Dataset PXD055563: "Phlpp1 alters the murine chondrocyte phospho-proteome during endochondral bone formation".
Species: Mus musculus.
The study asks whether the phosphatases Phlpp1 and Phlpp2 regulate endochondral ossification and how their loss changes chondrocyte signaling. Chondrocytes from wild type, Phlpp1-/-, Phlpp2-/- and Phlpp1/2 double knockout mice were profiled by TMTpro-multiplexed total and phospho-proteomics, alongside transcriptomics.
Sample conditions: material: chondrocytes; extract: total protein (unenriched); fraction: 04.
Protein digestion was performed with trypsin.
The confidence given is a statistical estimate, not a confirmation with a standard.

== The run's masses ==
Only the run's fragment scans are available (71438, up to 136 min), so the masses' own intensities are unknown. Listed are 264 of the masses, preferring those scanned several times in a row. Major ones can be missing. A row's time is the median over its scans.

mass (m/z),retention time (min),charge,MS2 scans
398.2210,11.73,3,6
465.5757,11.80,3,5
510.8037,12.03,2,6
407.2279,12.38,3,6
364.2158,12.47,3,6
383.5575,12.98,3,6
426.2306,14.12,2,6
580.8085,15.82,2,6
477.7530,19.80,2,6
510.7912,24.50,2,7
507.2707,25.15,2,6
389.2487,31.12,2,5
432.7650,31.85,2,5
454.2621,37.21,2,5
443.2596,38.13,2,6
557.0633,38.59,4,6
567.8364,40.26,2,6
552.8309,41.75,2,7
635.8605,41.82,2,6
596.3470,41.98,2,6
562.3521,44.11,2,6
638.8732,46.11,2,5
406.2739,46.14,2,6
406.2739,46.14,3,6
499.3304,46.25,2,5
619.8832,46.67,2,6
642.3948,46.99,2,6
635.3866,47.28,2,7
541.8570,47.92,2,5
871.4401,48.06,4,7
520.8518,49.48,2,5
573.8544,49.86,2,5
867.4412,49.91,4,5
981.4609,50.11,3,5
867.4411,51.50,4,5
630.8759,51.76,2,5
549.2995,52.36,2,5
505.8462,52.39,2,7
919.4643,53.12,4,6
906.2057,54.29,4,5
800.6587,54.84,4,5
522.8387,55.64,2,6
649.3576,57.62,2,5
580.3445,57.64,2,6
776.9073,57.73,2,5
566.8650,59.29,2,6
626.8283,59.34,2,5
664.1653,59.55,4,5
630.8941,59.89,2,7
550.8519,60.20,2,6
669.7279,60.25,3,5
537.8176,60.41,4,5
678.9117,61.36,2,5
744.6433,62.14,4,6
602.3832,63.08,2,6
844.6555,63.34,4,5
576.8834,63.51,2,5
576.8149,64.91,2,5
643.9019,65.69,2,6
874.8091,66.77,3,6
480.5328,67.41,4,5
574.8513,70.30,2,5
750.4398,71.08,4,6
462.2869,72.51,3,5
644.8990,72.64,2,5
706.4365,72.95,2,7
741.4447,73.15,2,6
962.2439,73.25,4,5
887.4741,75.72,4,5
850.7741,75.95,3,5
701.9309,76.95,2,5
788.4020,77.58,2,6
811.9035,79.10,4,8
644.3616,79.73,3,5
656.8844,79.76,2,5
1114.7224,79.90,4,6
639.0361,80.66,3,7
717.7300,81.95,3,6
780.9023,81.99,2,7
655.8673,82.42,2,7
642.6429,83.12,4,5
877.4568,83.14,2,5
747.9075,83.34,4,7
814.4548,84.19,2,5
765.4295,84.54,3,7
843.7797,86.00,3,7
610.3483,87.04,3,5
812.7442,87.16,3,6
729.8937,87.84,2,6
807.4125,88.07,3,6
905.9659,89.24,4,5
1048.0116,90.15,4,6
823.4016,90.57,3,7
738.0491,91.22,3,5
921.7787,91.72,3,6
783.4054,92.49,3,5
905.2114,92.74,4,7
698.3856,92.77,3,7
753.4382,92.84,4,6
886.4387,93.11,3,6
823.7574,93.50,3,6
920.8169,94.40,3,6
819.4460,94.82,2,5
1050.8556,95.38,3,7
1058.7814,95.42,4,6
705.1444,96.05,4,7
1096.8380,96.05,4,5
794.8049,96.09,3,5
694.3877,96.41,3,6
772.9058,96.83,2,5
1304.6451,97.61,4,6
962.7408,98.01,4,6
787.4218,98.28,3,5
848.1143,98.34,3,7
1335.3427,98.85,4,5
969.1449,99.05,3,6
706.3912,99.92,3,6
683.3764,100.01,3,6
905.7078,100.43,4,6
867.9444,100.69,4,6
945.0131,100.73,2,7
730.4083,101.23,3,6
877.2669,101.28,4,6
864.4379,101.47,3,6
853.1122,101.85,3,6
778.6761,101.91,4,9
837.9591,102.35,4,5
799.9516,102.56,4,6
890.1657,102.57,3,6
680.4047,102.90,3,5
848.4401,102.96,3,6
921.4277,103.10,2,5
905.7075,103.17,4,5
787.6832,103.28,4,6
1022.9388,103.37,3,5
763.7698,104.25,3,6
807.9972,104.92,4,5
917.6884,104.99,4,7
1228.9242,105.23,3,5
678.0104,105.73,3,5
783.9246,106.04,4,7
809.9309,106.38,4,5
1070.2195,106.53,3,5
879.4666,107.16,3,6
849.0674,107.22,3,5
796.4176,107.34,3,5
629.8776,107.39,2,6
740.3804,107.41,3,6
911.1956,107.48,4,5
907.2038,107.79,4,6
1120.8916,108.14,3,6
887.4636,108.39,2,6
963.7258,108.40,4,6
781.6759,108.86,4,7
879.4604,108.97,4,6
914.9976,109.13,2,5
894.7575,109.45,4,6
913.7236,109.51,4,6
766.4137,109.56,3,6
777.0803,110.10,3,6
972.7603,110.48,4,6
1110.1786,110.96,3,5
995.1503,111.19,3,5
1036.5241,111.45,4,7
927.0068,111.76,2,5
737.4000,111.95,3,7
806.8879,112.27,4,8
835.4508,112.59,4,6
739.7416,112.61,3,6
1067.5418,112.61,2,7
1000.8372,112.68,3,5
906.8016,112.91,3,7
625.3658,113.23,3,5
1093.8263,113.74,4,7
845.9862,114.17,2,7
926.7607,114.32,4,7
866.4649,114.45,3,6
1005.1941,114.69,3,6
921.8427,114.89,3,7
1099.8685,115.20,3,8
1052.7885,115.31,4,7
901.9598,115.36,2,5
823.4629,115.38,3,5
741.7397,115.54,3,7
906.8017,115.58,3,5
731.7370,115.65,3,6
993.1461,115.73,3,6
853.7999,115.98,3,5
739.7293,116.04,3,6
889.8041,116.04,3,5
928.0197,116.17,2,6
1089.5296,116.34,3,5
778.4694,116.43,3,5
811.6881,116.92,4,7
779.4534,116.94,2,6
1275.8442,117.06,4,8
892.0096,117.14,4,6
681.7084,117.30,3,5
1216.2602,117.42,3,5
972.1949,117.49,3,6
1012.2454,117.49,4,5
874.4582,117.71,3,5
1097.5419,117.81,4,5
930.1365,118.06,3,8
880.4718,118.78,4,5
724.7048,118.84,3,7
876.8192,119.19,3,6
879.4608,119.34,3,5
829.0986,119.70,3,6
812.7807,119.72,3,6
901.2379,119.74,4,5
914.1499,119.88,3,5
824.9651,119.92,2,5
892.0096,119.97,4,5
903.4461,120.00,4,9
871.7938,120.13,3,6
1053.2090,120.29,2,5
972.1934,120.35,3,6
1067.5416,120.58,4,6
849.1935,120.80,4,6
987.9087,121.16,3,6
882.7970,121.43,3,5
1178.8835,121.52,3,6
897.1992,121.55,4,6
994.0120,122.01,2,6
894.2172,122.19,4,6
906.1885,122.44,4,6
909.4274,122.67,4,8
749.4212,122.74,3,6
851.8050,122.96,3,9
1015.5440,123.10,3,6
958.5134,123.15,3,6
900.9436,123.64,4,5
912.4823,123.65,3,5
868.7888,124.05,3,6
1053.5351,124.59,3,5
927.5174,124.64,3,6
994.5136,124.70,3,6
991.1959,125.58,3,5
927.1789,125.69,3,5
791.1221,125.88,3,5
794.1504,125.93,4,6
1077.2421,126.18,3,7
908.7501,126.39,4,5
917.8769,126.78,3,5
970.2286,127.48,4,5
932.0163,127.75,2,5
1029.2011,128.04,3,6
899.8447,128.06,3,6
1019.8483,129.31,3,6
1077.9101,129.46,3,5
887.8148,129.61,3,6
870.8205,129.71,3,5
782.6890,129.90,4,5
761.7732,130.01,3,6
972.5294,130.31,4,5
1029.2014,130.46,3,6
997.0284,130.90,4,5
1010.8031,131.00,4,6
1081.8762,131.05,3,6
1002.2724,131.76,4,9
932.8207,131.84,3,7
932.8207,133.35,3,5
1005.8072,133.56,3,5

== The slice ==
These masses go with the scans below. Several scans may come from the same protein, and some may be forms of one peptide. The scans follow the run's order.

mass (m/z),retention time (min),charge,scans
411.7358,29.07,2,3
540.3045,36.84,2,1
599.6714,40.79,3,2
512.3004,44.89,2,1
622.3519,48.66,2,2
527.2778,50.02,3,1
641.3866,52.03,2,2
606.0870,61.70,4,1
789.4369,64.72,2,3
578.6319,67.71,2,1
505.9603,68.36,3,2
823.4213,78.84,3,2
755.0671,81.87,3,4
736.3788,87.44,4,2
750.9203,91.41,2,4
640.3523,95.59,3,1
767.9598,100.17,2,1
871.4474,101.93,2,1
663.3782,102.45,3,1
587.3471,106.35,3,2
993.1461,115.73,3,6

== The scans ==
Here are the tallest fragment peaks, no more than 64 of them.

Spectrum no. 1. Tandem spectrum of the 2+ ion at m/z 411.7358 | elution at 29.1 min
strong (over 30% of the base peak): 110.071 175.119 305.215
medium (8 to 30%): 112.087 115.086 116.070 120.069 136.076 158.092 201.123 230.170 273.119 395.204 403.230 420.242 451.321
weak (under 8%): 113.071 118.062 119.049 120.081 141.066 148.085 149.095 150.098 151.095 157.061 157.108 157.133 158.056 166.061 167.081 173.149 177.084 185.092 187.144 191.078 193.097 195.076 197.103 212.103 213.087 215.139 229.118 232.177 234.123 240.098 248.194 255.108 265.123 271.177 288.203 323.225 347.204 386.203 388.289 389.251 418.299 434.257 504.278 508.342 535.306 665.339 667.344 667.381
Assignment: no reliable match

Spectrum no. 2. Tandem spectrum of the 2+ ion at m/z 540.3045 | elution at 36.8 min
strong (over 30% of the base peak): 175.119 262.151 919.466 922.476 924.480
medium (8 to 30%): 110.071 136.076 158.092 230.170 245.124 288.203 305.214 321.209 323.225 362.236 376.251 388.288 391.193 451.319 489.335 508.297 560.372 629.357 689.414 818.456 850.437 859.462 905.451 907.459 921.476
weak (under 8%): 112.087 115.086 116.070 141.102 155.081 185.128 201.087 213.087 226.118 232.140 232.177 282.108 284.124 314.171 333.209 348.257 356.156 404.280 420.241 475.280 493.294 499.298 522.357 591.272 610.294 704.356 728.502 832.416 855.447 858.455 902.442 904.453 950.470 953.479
Assignment: (+304.21)-ALAEESR
Confidence: confident
Interpreted peaks: {"175.12": "y1 +R", "262.15": "y2 +S", "391.19": "y3 +E", "591.27": "y5 +AE", "704.36": "y6 +L", "376.25": "b1 +(+304.21)-A", "489.34": "b2 +L", "560.37": "b3 +A", "689.41": "b4 +E", "818.46": "b5 +E", "158.09": "y1-NH3", "245.12": "y2-NH3", "348.26": "a1", "314.17": "LAE internal", "112.09": "Imm-R-NH3", "305.21": "intact tag"}

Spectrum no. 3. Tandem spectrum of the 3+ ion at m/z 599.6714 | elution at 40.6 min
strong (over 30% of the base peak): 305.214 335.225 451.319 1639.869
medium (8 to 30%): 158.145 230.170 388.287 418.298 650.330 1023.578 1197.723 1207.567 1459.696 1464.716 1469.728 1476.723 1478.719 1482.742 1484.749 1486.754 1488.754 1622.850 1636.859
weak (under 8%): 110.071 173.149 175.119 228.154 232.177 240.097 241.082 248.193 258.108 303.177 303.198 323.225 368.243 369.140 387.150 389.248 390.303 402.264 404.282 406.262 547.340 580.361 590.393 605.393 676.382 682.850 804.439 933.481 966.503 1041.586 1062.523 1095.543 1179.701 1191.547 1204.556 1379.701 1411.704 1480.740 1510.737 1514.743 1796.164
Assignment: (+304.21)-IEEQEEQRK(+304.21)
Confidence: probable
Interpreted peaks: {"451.32": "y1 +K(+304.21)", "368.24": "y3^2 +QR", "1379.70": "y8", "418.30": "b1 +(+304.21)-I", "547.34": "b2 +E", "676.38": "b3 +E", "804.44": "b4 +Q", "933.48": "b5 +E", "1062.52": "b6 +E", "590.39": "y2-NH3", "390.30": "a1", "305.21": "intact tag"}

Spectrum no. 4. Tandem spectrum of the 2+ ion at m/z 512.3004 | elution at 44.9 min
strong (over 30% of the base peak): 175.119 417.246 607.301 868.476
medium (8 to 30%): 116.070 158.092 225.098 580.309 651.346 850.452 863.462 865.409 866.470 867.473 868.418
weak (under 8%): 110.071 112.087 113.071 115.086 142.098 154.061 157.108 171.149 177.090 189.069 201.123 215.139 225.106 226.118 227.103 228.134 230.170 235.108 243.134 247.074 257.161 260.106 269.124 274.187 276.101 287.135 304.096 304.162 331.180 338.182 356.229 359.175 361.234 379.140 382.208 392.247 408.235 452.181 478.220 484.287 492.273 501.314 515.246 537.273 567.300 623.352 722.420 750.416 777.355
Assignment: (+304.21)-SMGAVVR
Confidence: confident
Interpreted peaks: {"175.12": "y1 +R", "274.19": "y2 +V", "501.31": "y5 +GAV", "392.25": "b1 +(+304.21)-S", "580.31": "b3 +MG", "651.35": "b4 +A", "750.42": "b5 +V", "157.11": "y1-H2O", "158.09": "y1-NH3", "257.16": "y2-NH3", "356.23": "y3-NH3", "484.29": "y5-NH3", "623.35": "a4", "722.42": "a5", "228.13": "GAV internal", "260.11": "MGA internal", "359.18": "MGAV internal", "112.09": "Imm-R-NH3"}

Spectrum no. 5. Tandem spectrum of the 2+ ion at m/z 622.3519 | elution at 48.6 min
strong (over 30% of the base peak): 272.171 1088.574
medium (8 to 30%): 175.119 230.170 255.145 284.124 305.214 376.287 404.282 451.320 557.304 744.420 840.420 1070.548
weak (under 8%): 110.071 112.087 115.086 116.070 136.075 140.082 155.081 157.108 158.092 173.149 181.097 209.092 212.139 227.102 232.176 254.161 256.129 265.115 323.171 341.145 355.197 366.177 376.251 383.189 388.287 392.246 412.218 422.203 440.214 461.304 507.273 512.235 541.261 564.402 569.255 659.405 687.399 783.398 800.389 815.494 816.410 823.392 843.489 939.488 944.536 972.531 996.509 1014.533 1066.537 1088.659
Assignment: (+304.21)-VGPEGVEPR
Confidence: confident
Interpreted peaks: {"175.12": "y1 +R", "272.17": "y2 +P", "557.30": "y5 +GVE", "783.40": "y7 +PE", "840.42": "y8 +G", "404.28": "b1 +(+304.21)-V", "461.30": "b2 +G", "687.40": "b4 +PE", "744.42": "b5 +G", "843.49": "b6 +V", "972.53": "b7 +E", "157.11": "y1-H2O", "158.09": "y1-NH3", "254.16": "y2-H2O", "255.15": "y2-NH3", "823.39": "y8-NH3", "376.29": "a1", "659.41": "a4", "815.49": "a6", "944.54": "a7", "155.08": "GP internal", "209.09": "PE-H2O internal", "227.10": "PE internal", "284.12": "GPE internal", "341.15": "GPEG internal", "383.19": "PEGV internal", "512.24": "PEGVE internal", "112.09": "Imm-R-NH3", "305.21": "intact tag"}

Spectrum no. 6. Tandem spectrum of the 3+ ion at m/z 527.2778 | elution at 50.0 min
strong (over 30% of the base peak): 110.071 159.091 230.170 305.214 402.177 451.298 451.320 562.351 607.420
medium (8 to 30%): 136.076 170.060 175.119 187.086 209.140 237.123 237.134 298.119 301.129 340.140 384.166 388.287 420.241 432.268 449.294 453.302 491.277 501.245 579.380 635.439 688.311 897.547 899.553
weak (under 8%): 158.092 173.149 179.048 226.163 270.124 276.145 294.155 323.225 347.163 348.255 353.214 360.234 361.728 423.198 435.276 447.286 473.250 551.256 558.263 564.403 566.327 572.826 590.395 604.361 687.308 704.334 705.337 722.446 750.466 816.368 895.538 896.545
Assignment: TYHVGEQWQK(+304.21)
Confidence: confident
Interpreted peaks: {"451.32": "y1 +K(+304.21)", "226.16": "y1^2", "579.38": "y2 +Q", "402.18": "b3 +TYH", "501.25": "b4 +V", "558.26": "b5 +G", "687.31": "b6 +E", "562.35": "y2-NH3", "384.17": "b3-H2O", "237.12": "a2", "473.25": "a4", "209.14": "HV-CO internal", "237.13": "HV internal", "294.16": "HVG internal", "301.13": "YH internal", "423.20": "HVGE internal", "110.07": "Imm-H", "136.08": "Imm-Y", "159.09": "Imm-W", "305.21": "intact tag"}

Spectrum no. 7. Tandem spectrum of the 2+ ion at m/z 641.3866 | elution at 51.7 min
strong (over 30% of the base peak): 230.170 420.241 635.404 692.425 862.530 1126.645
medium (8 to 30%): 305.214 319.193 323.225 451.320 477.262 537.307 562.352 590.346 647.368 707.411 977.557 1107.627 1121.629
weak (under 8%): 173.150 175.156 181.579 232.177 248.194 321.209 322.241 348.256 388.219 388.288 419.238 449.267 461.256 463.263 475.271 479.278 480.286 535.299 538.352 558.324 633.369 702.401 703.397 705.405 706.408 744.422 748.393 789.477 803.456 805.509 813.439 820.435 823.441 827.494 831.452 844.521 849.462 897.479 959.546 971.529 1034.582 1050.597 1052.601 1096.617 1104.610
Assignment: (+304.21)-N(+0.98)GLGPSK(+304.21)
Confidence: confident
Interpreted peaks: {"451.32": "y1 +K(+304.21)", "538.35": "y2 +S", "635.40": "y3 +P", "692.43": "y4 +G", "805.51": "y5 +L", "862.53": "y6 +G", "420.24": "b1 +(+304.21)-N(+0.98)", "477.26": "b2 +G", "590.35": "b3 +L", "647.37": "b4 +G", "744.42": "b5 +P", "831.45": "b6 +S", "844.52": "y6-H2O", "813.44": "b6-H2O", "449.27": "a2", "562.35": "a3", "803.46": "a6", "305.21": "intact tag"}

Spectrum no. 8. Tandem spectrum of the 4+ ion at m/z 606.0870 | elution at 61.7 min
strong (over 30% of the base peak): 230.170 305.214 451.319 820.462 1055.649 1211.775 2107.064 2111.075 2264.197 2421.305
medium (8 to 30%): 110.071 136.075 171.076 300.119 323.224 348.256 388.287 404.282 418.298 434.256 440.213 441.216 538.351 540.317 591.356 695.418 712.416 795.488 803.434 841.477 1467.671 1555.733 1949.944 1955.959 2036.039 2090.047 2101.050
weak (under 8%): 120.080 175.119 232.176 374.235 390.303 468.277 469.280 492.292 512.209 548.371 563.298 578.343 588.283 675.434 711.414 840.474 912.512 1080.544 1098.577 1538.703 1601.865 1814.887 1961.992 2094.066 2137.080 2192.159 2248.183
Assignment: (+304.21)-FRPDMEEEEAK(+304.21)K(+304.21)
Confidence: probable
Interpreted peaks: {"451.32": "y1 +K(+304.21)", "1601.87": "y8", "820.46": "b4", "1080.54": "b6 +ME", "1467.67": "b9 +EEE", "1538.70": "b10 +A", "591.36": "b2-NH3", "803.43": "b4-NH3", "2421.31": "precursor", "120.08": "Imm-F", "305.21": "intact tag"}

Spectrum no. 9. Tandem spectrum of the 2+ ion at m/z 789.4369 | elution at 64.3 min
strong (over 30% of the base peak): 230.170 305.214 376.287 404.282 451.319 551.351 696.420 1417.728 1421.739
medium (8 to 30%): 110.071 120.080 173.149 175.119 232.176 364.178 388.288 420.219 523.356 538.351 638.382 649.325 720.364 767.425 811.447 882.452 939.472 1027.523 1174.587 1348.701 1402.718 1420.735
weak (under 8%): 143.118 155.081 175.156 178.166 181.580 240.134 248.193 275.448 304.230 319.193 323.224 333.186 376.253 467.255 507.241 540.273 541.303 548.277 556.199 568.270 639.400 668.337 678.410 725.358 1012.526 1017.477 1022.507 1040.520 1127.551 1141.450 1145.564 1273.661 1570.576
Assignment: (+304.21)-VFSEDGTSK(+304.21)
Confidence: confident
Interpreted peaks: {"451.32": "y1 +K(+304.21)", "538.35": "y2 +S", "639.40": "y3 +T", "696.42": "y4 +G", "811.45": "y5 +D", "1027.52": "y7 +SE", "1174.59": "y8 +F", "404.28": "b1 +(+304.21)-V", "551.35": "b2 +F", "638.38": "b3 +S", "767.43": "b4 +E", "882.45": "b5 +D", "939.47": "b6 +G", "1040.52": "b7 +T", "1127.55": "b8 +S", "678.41": "y4-H2O", "1022.51": "b7-H2O", "376.29": "a1", "523.36": "a2", "1012.53": "a7", "120.08": "Imm-F", "305.21": "intact tag"}

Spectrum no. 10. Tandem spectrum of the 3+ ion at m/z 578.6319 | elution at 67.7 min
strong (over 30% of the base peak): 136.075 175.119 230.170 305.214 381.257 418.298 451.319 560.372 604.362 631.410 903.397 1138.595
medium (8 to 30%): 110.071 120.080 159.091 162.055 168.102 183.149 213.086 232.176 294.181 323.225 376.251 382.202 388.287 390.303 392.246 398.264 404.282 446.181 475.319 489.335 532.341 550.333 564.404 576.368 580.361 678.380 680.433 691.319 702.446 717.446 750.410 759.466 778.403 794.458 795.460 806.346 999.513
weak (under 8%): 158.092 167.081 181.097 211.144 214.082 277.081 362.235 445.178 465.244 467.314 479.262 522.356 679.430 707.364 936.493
Assignment: (+304.21)-VAELNPDENC(+57.02)IR
Confidence: confident
Interpreted peaks: {"175.12": "y1 +R", "691.32": "y5", "806.35": "y6 +D", "903.40": "y7 +P", "404.28": "b1 +(+304.21)-V", "475.32": "b2 +A", "604.36": "b3 +E", "717.45": "b4 +L", "158.09": "y1-NH3", "576.37": "a3", "305.21": "intact tag"}

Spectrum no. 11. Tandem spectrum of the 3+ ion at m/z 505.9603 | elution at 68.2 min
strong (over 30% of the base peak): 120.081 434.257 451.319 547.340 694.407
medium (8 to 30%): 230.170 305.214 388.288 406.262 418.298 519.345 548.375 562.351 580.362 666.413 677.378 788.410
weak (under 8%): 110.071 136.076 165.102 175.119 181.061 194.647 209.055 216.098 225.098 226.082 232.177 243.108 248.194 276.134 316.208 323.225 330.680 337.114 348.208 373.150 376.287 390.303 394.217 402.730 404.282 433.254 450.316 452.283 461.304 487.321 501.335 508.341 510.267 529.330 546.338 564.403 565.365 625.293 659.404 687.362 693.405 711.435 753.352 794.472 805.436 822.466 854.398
Assignment: (+304.21)-EIFQNEK(+304.21)
Confidence: confident
Interpreted peaks: {"451.32": "y1 +K(+304.21)", "580.36": "y2 +E", "434.26": "b1 +(+304.21)-E", "547.34": "b2 +I", "694.41": "b3 +F", "822.47": "b4 +Q", "562.35": "y2-H2O", "677.38": "y3-NH3", "402.73": "y4-H2O^2", "529.33": "b2-H2O", "805.44": "b4-NH3", "406.26": "a1", "519.35": "a2", "666.41": "a3", "794.47": "a4", "243.11": "QN internal", "276.13": "FQ internal", "120.08": "Imm-F", "305.21": "intact tag"}

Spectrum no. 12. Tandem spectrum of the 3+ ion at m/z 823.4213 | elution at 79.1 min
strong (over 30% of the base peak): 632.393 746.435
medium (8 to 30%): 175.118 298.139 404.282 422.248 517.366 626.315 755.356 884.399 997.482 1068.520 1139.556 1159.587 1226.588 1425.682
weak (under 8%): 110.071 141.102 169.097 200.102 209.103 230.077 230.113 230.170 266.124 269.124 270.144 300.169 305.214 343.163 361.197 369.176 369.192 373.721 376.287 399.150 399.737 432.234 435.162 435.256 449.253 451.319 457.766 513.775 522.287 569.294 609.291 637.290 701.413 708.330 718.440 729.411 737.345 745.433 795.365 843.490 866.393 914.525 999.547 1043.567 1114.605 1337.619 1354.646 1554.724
Assignment: (+304.21)-VIDNPAEAQSAALEEGHAWR
Confidence: confident
Interpreted peaks: {"175.12": "y1 +R", "361.20": "y2 +W", "432.23": "y3 +A", "569.29": "y4 +H", "626.32": "y5 +G", "755.36": "y6 +E", "884.40": "y7 +E", "997.48": "y8 +L", "1068.52": "y9 +A", "1139.56": "y10 +A", "1226.59": "y11 +S", "1354.65": "y12 +Q", "1425.68": "y13 +A", "1554.72": "y14 +E", "404.28": "b1 +(+304.21)-V", "517.37": "b2 +I", "632.39": "b3 +D", "746.44": "b4 +N", "843.49": "b5 +P", "914.53": "b6 +A", "1043.57": "b7 +E", "1114.61": "b8 +A", "609.29": "y5-NH3", "737.35": "y6-H2O", "369.18": "y6-H2O^2", "866.39": "y7-H2O", "1337.62": "y12-NH3", "729.41": "b4-NH3", "376.29": "a1", "718.44": "a4", "141.10": "PA-CO internal", "169.10": "PA internal", "200.10": "AQ internal", "209.10": "HA internal", "230.08": "DN internal", "230.11": "SAA internal", "266.12": "GHA internal", "298.14": "PAE internal", "343.16": "IDN internal", "110.07": "Imm-H", "305.21": "intact tag"}

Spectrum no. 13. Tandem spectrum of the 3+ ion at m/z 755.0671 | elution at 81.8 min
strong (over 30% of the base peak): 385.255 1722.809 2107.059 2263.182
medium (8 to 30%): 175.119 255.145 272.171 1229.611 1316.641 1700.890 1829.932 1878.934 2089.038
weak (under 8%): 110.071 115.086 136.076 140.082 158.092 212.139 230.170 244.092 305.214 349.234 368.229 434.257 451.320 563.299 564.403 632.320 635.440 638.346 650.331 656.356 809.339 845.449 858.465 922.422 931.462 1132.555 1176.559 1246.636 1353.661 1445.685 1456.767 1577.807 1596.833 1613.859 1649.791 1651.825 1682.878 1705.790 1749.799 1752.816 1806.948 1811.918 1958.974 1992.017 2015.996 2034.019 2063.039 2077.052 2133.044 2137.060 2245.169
Assignment: not identified

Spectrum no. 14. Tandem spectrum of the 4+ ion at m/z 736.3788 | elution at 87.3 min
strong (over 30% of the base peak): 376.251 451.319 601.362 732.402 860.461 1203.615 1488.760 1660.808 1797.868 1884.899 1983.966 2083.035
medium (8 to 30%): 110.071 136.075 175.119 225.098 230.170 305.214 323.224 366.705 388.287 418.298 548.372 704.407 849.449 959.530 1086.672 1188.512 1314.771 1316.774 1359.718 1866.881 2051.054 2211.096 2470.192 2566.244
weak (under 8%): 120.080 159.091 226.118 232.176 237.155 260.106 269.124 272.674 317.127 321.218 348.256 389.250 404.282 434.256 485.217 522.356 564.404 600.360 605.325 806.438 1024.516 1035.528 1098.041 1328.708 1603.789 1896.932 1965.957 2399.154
Assignment: (+304.21)-APAGMQVVSHGDERPAWLMSETLR
Confidence: confident
Interpreted peaks: {"175.12": "y1 +R", "389.25": "y3 +TL", "605.33": "y5 +SE", "849.45": "y7 +LM", "1035.53": "y8 +W", "1203.62": "y10 +PA", "1359.72": "y11 +R", "1488.76": "y12 +E", "1603.79": "y13 +D", "1660.81": "y14 +G", "1797.87": "y15 +H", "1884.90": "y16 +S", "1983.97": "y17 +V", "2083.04": "y18 +V", "2211.10": "y19 +Q", "2399.15": "y21 +GM", "2470.19": "y22 +A", "376.25": "b1 +(+304.21)-A", "601.36": "b4 +PAG", "732.40": "b5 +M", "860.46": "b6 +Q", "959.53": "b7 +V", "1866.88": "y16-H2O", "1965.96": "y17-H2O", "348.26": "a1", "704.41": "a5", "225.10": "SH internal", "226.12": "PAG internal", "260.11": "MQ internal", "317.13": "GMQ internal", "485.22": "PAGMQ internal", "110.07": "Imm-H", "159.09": "Imm-W", "305.21": "intact tag"}

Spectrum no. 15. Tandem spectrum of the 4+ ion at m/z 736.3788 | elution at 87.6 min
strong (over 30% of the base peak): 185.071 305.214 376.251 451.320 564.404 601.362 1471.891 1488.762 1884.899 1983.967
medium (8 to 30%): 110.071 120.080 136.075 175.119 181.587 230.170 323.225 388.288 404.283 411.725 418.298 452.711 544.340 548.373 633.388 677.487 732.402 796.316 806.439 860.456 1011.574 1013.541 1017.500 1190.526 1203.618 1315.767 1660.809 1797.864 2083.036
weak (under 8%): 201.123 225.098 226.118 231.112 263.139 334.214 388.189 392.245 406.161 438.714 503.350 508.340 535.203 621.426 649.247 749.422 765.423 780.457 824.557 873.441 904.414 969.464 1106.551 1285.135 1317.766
Same precursor as scan 14 and at about the same time. Shared peaks include scan 14's y1, y10, y12, y14, y15, y16, y17 and y18.
Assignment: (+304.21)-APAGMQVVSHGDERPAWLMSETLR
Confidence: confident
Interpreted peaks: {"175.12": "y1 +R", "1203.62": "y10", "1488.76": "y12 +ER", "1660.81": "y14 +GD", "1797.86": "y15 +H", "1884.90": "y16 +S", "1983.97": "y17 +V", "2083.04": "y18 +V", "376.25": "b1 +(+304.21)-A", "544.34": "b3 +PA", "601.36": "b4 +G", "732.40": "b5 +M", "860.46": "b6 +Q", "226.12": "PAG internal", "110.07": "Imm-H", "305.21": "intact tag"}

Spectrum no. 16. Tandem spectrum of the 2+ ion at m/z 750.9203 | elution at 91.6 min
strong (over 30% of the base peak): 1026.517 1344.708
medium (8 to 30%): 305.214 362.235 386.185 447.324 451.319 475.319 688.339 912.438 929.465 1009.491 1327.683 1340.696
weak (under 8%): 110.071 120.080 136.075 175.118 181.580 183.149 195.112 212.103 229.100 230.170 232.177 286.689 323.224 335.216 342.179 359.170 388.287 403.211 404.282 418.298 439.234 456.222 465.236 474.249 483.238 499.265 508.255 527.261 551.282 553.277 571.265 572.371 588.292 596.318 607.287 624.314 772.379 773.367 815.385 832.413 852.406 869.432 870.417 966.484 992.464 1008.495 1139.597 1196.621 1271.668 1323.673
Assignment: (+304.21)-GLPPPFNAPMR
Confidence: confident
Interpreted peaks: {"175.12": "y1 +R", "403.21": "y3 +PM", "474.25": "y4 +A", "588.29": "y5 +N", "832.41": "y7 +PF", "929.47": "y8 +P", "465.24": "y8^2", "1026.52": "y9 +P", "1139.60": "y10 +L", "362.24": "b1 +(+304.21)-G", "475.32": "b2 +L", "572.37": "b3 +P", "386.19": "y3-NH3", "571.27": "y5-NH3", "815.39": "y7-NH3", "912.44": "y8-NH3", "1009.49": "y9-NH3", "447.32": "a2", "342.18": "PPF internal", "359.17": "PFN internal", "439.23": "PPPF internal", "456.22": "PPFN internal", "527.26": "PPFNA internal", "553.28": "PPPFN internal", "624.31": "PPPFNA internal", "120.08": "Imm-F", "305.21": "intact tag"}

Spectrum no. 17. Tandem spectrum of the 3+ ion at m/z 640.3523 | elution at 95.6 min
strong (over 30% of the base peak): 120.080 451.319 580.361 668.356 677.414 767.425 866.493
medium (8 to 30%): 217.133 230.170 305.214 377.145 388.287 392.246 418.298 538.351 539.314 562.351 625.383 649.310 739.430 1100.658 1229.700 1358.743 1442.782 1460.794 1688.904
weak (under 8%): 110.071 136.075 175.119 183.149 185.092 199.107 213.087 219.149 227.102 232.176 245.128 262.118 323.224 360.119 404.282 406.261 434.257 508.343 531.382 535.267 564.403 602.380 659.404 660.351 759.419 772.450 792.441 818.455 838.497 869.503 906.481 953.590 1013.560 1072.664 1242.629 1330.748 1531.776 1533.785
Assignment: (+304.21)-SFEVVFNDPEK(+304.21)
Confidence: confident
Interpreted peaks: {"451.32": "y1 +K(+304.21)", "580.36": "y2 +E", "677.41": "y3 +P", "792.44": "y4 +D", "906.48": "y5 +N", "392.25": "b1 +(+304.21)-S", "539.31": "b2 +F", "668.36": "b3 +E", "767.43": "b4 +V", "866.49": "b5 +V", "1013.56": "b6 +F", "1242.63": "b8 +ND", "562.35": "y2-H2O", "659.40": "y3-H2O", "739.43": "a4", "838.50": "a5", "185.09": "DP-CO internal", "199.11": "PE-CO internal", "213.09": "DP internal", "227.10": "PE internal", "262.12": "FN internal", "377.15": "FND internal", "120.08": "Imm-F", "305.21": "intact tag"}
Probable second peptide in the scan: (+304.21)-K(+304.21)ESFEETLDPFSSK(+304.21) (4+, m/z 639.86): y2 538.35, y3 625.38, y4 772.45, y5 869.50, b3 953.59, b4 1100.66, b5 1229.70, b6 1358.74

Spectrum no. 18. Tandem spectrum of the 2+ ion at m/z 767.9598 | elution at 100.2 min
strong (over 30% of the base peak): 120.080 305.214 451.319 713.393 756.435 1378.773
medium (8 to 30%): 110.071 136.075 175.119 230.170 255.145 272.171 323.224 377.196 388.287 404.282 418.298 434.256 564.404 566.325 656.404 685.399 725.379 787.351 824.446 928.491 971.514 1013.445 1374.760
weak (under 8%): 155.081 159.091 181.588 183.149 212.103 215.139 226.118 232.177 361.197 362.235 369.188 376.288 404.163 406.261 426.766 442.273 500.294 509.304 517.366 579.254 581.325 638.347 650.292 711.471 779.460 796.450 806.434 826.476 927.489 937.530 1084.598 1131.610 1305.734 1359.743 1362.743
Assignment: (+304.21)-EFGSVFLK(+304.21)
Confidence: confident
Interpreted peaks: {"451.32": "y1 +K(+304.21)", "564.40": "y2 +L", "711.47": "y3 +F", "434.26": "b1 +(+304.21)-E", "581.33": "b2 +F", "638.35": "b3 +G", "725.38": "b4 +S", "824.45": "b5 +V", "971.51": "b6 +F", "1084.60": "b7 +L", "806.43": "b5-H2O", "406.26": "a1", "796.45": "a5", "120.08": "Imm-F", "305.21": "intact tag"}
Probable second peptide in the scan: (+304.21)-GFGFITFTNPEHASDAMR (3+, m/z 768.05): y1 175.12, y3 377.20, b2 509.30, b3 566.33, y5 579.25, y6 650.29, b4 713.39, y7 787.35, b5 826.48, y9 1013.45

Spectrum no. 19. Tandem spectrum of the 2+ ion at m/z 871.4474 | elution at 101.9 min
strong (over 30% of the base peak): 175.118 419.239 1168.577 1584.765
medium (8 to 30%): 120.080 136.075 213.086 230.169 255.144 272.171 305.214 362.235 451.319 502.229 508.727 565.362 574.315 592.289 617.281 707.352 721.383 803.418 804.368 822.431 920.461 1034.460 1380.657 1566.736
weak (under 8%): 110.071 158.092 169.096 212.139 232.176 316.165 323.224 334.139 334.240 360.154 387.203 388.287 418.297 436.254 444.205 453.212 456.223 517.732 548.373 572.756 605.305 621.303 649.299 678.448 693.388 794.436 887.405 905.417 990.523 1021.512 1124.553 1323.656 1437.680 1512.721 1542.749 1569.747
Assignment: (+304.21)-GPDFTPAFADFPR
Confidence: confident
Interpreted peaks: {"175.12": "y1 +R", "272.17": "y2 +P", "419.24": "y3 +F", "605.31": "y5 +AD", "920.46": "y8 +PAF", "1021.51": "y9 +T", "1168.58": "y10 +F", "1380.66": "y12 +PD", "362.24": "b1 +(+304.21)-G", "574.32": "b3 +PD", "721.38": "b4 +F", "822.43": "b5 +T", "990.52": "b7 +PA", "1323.66": "b10 +FAD", "158.09": "y1-NH3", "255.14": "y2-NH3", "334.24": "a1", "693.39": "a4", "794.44": "a5", "169.10": "PA internal", "213.09": "PD internal", "316.17": "PAF internal", "334.14": "FAD internal", "360.15": "PDF internal", "387.20": "PAFA internal", "502.23": "PAFAD internal", "649.30": "PAFADF internal", "120.08": "Imm-F", "305.21": "intact tag"}

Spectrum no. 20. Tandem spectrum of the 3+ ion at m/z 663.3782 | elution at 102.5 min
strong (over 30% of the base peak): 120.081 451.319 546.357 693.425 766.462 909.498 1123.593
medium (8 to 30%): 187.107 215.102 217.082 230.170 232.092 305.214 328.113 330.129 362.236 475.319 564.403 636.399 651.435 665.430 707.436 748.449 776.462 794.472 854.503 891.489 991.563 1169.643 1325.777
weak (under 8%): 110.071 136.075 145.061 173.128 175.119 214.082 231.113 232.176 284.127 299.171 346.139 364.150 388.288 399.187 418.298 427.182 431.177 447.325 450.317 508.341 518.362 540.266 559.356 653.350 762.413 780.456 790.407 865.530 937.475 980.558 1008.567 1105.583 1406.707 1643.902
Assignment: (+304.21)-GLAFTDVDVDSIK(+304.21)
Confidence: confident
Interpreted peaks: {"451.32": "y1 +K(+304.21)", "564.40": "y2 +I", "651.44": "y3 +S", "766.46": "y4 +D", "865.53": "y5 +V", "980.56": "y6 +D", "362.24": "b1 +(+304.21)-G", "475.32": "b2 +L", "546.36": "b3 +A", "693.43": "b4 +F", "794.47": "b5 +T", "909.50": "b6 +D", "1008.57": "b7 +V", "1123.59": "b8 +D", "748.45": "y4-H2O", "776.46": "b5-H2O", "891.49": "b6-H2O", "1105.58": "b8-H2O", "1406.71": "b11-H2O", "447.33": "a2", "518.36": "a3", "665.43": "a4", "187.11": "DV-CO internal", "215.10": "DV internal", "217.08": "TD internal", "330.13": "DVD internal", "346.14": "FTD-H2O internal", "364.15": "FTD internal", "431.18": "TDVD internal", "120.08": "Imm-F", "305.21": "intact tag"}

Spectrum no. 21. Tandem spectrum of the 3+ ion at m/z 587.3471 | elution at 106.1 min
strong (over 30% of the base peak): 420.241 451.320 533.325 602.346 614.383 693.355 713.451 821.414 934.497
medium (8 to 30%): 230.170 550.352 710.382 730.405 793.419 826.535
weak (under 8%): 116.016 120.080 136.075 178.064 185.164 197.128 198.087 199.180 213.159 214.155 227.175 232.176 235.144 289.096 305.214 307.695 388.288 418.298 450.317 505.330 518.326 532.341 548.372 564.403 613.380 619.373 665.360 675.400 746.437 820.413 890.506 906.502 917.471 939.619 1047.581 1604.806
Assignment: (+304.21)-DLC(+57.02)QLLVYK(+304.21)
Confidence: confident
Interpreted peaks: {"451.32": "y1 +K(+304.21)", "614.38": "y2 +Y", "307.70": "y2^2", "713.45": "y3 +V", "826.54": "y4 +L", "939.62": "y5 +L", "420.24": "b1 +(+304.21)-D", "533.33": "b2 +L", "693.36": "b3 +C(+57.02)", "821.41": "b4 +Q", "934.50": "b5 +L", "1047.58": "b6 +L", "917.47": "b5-NH3", "505.33": "a2", "665.36": "a3", "793.42": "a4", "906.50": "a5", "185.16": "LV-CO internal", "199.18": "LL-CO internal", "213.16": "LV internal", "227.18": "LL internal", "289.10": "C(+57.02)Q internal", "136.08": "Imm-Y", "305.21": "intact tag"}

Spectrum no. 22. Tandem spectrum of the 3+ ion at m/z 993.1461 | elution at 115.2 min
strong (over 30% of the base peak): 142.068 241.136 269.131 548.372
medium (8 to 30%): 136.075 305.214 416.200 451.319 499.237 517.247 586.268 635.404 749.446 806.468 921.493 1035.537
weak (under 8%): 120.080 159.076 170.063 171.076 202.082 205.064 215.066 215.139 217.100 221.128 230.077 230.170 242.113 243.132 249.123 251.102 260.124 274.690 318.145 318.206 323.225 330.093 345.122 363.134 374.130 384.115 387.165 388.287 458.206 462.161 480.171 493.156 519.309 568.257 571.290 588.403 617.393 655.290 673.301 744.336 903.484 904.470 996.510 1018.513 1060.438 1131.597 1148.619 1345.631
Assignment: no peptide assigned

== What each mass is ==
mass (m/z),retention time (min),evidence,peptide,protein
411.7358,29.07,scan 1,not assigned,-
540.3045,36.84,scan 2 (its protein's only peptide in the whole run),(+304.21)-ALAEESR,Ccdc126 (rests on one peptide)
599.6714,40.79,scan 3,(+304.21)-IEEQEEQRK(+304.21),Eif4g3
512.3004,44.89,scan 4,(+304.21)-SMGAVVR,Nnt
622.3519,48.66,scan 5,(+304.21)-VGPEGVEPR,Urb2
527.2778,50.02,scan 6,TYHVGEQWQK(+304.21),Fn1
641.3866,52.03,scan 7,(+304.21)-N(+0.98)GLGPSK(+304.21),Fn1
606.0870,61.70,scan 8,(+304.21)-FRPDMEEEEAK(+304.21)K(+304.21),Psmb7
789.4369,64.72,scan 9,(+304.21)-VFSEDGTSK(+304.21),Grb10
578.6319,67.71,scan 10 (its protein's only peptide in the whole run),(+304.21)-VAELNPDENC(+57.02)IR,Sqor (rests on one peptide)
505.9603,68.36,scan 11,(+304.21)-EIFQNEK(+304.21),Nnt
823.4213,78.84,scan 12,(+304.21)-VIDNPAEAQSAALEEGHAWR,Grb10
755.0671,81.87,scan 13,not assigned,-
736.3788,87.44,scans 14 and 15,(+304.21)-APAGMQVVSHGDERPAWLMSETLR,Hexosyltransferase (Q80TE1)
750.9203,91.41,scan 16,(+304.21)-GLPPPFNAPMR,Grb10
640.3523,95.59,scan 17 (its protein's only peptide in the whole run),(+304.21)-SFEVVFNDPEK(+304.21),Txnip (rests on one peptide)
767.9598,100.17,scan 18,(+304.21)-EFGSVFLK(+304.21),Urb2
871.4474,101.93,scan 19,(+304.21)-GPDFTPAFADFPR,Eif4g3
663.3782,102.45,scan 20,(+304.21)-GLAFTDVDVDSIK(+304.21),Fn1
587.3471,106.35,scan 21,(+304.21)-DLC(+57.02)QLLVYK(+304.21),Grb10
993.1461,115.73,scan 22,not assigned,-

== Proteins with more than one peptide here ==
- Scans 3 and 19: 2 peptides of Eukaryotic translation initiation factor 4 gamma 3 (Eif4g3, Q80XI3). These scans cover residues 669-681 and 1000-1008 of its 1579 residues.
- Scans 4 and 11: 2 peptides of NAD(P) transhydrogenase, mitochondrial (Nnt, Q61941). These scans cover residues 64-70 and 248-254 of its 1086 residues.
- Scans 5 and 18: 2 peptides of URB2 ribosome biogenesis 2 homolog (S. cerevisiae) (Urb2, E9Q7L1). These scans cover residues 860-868 and 1362-1369 of its 1524 residues.
- Scans 6, 7 and 20: 3 peptides of Fibronectin (Fn1, P11276). These scans cover residues 1670-1676, 1727-1739 and 2391-2400 of its 2477 residues.
- Scans 9, 12, 16 and 21: 4 peptides of Growth factor receptor-bound protein 10 (Grb10, Q60760). These scans cover residues 200-208, 220-228, 442-452 and 471-490 of its 621 residues.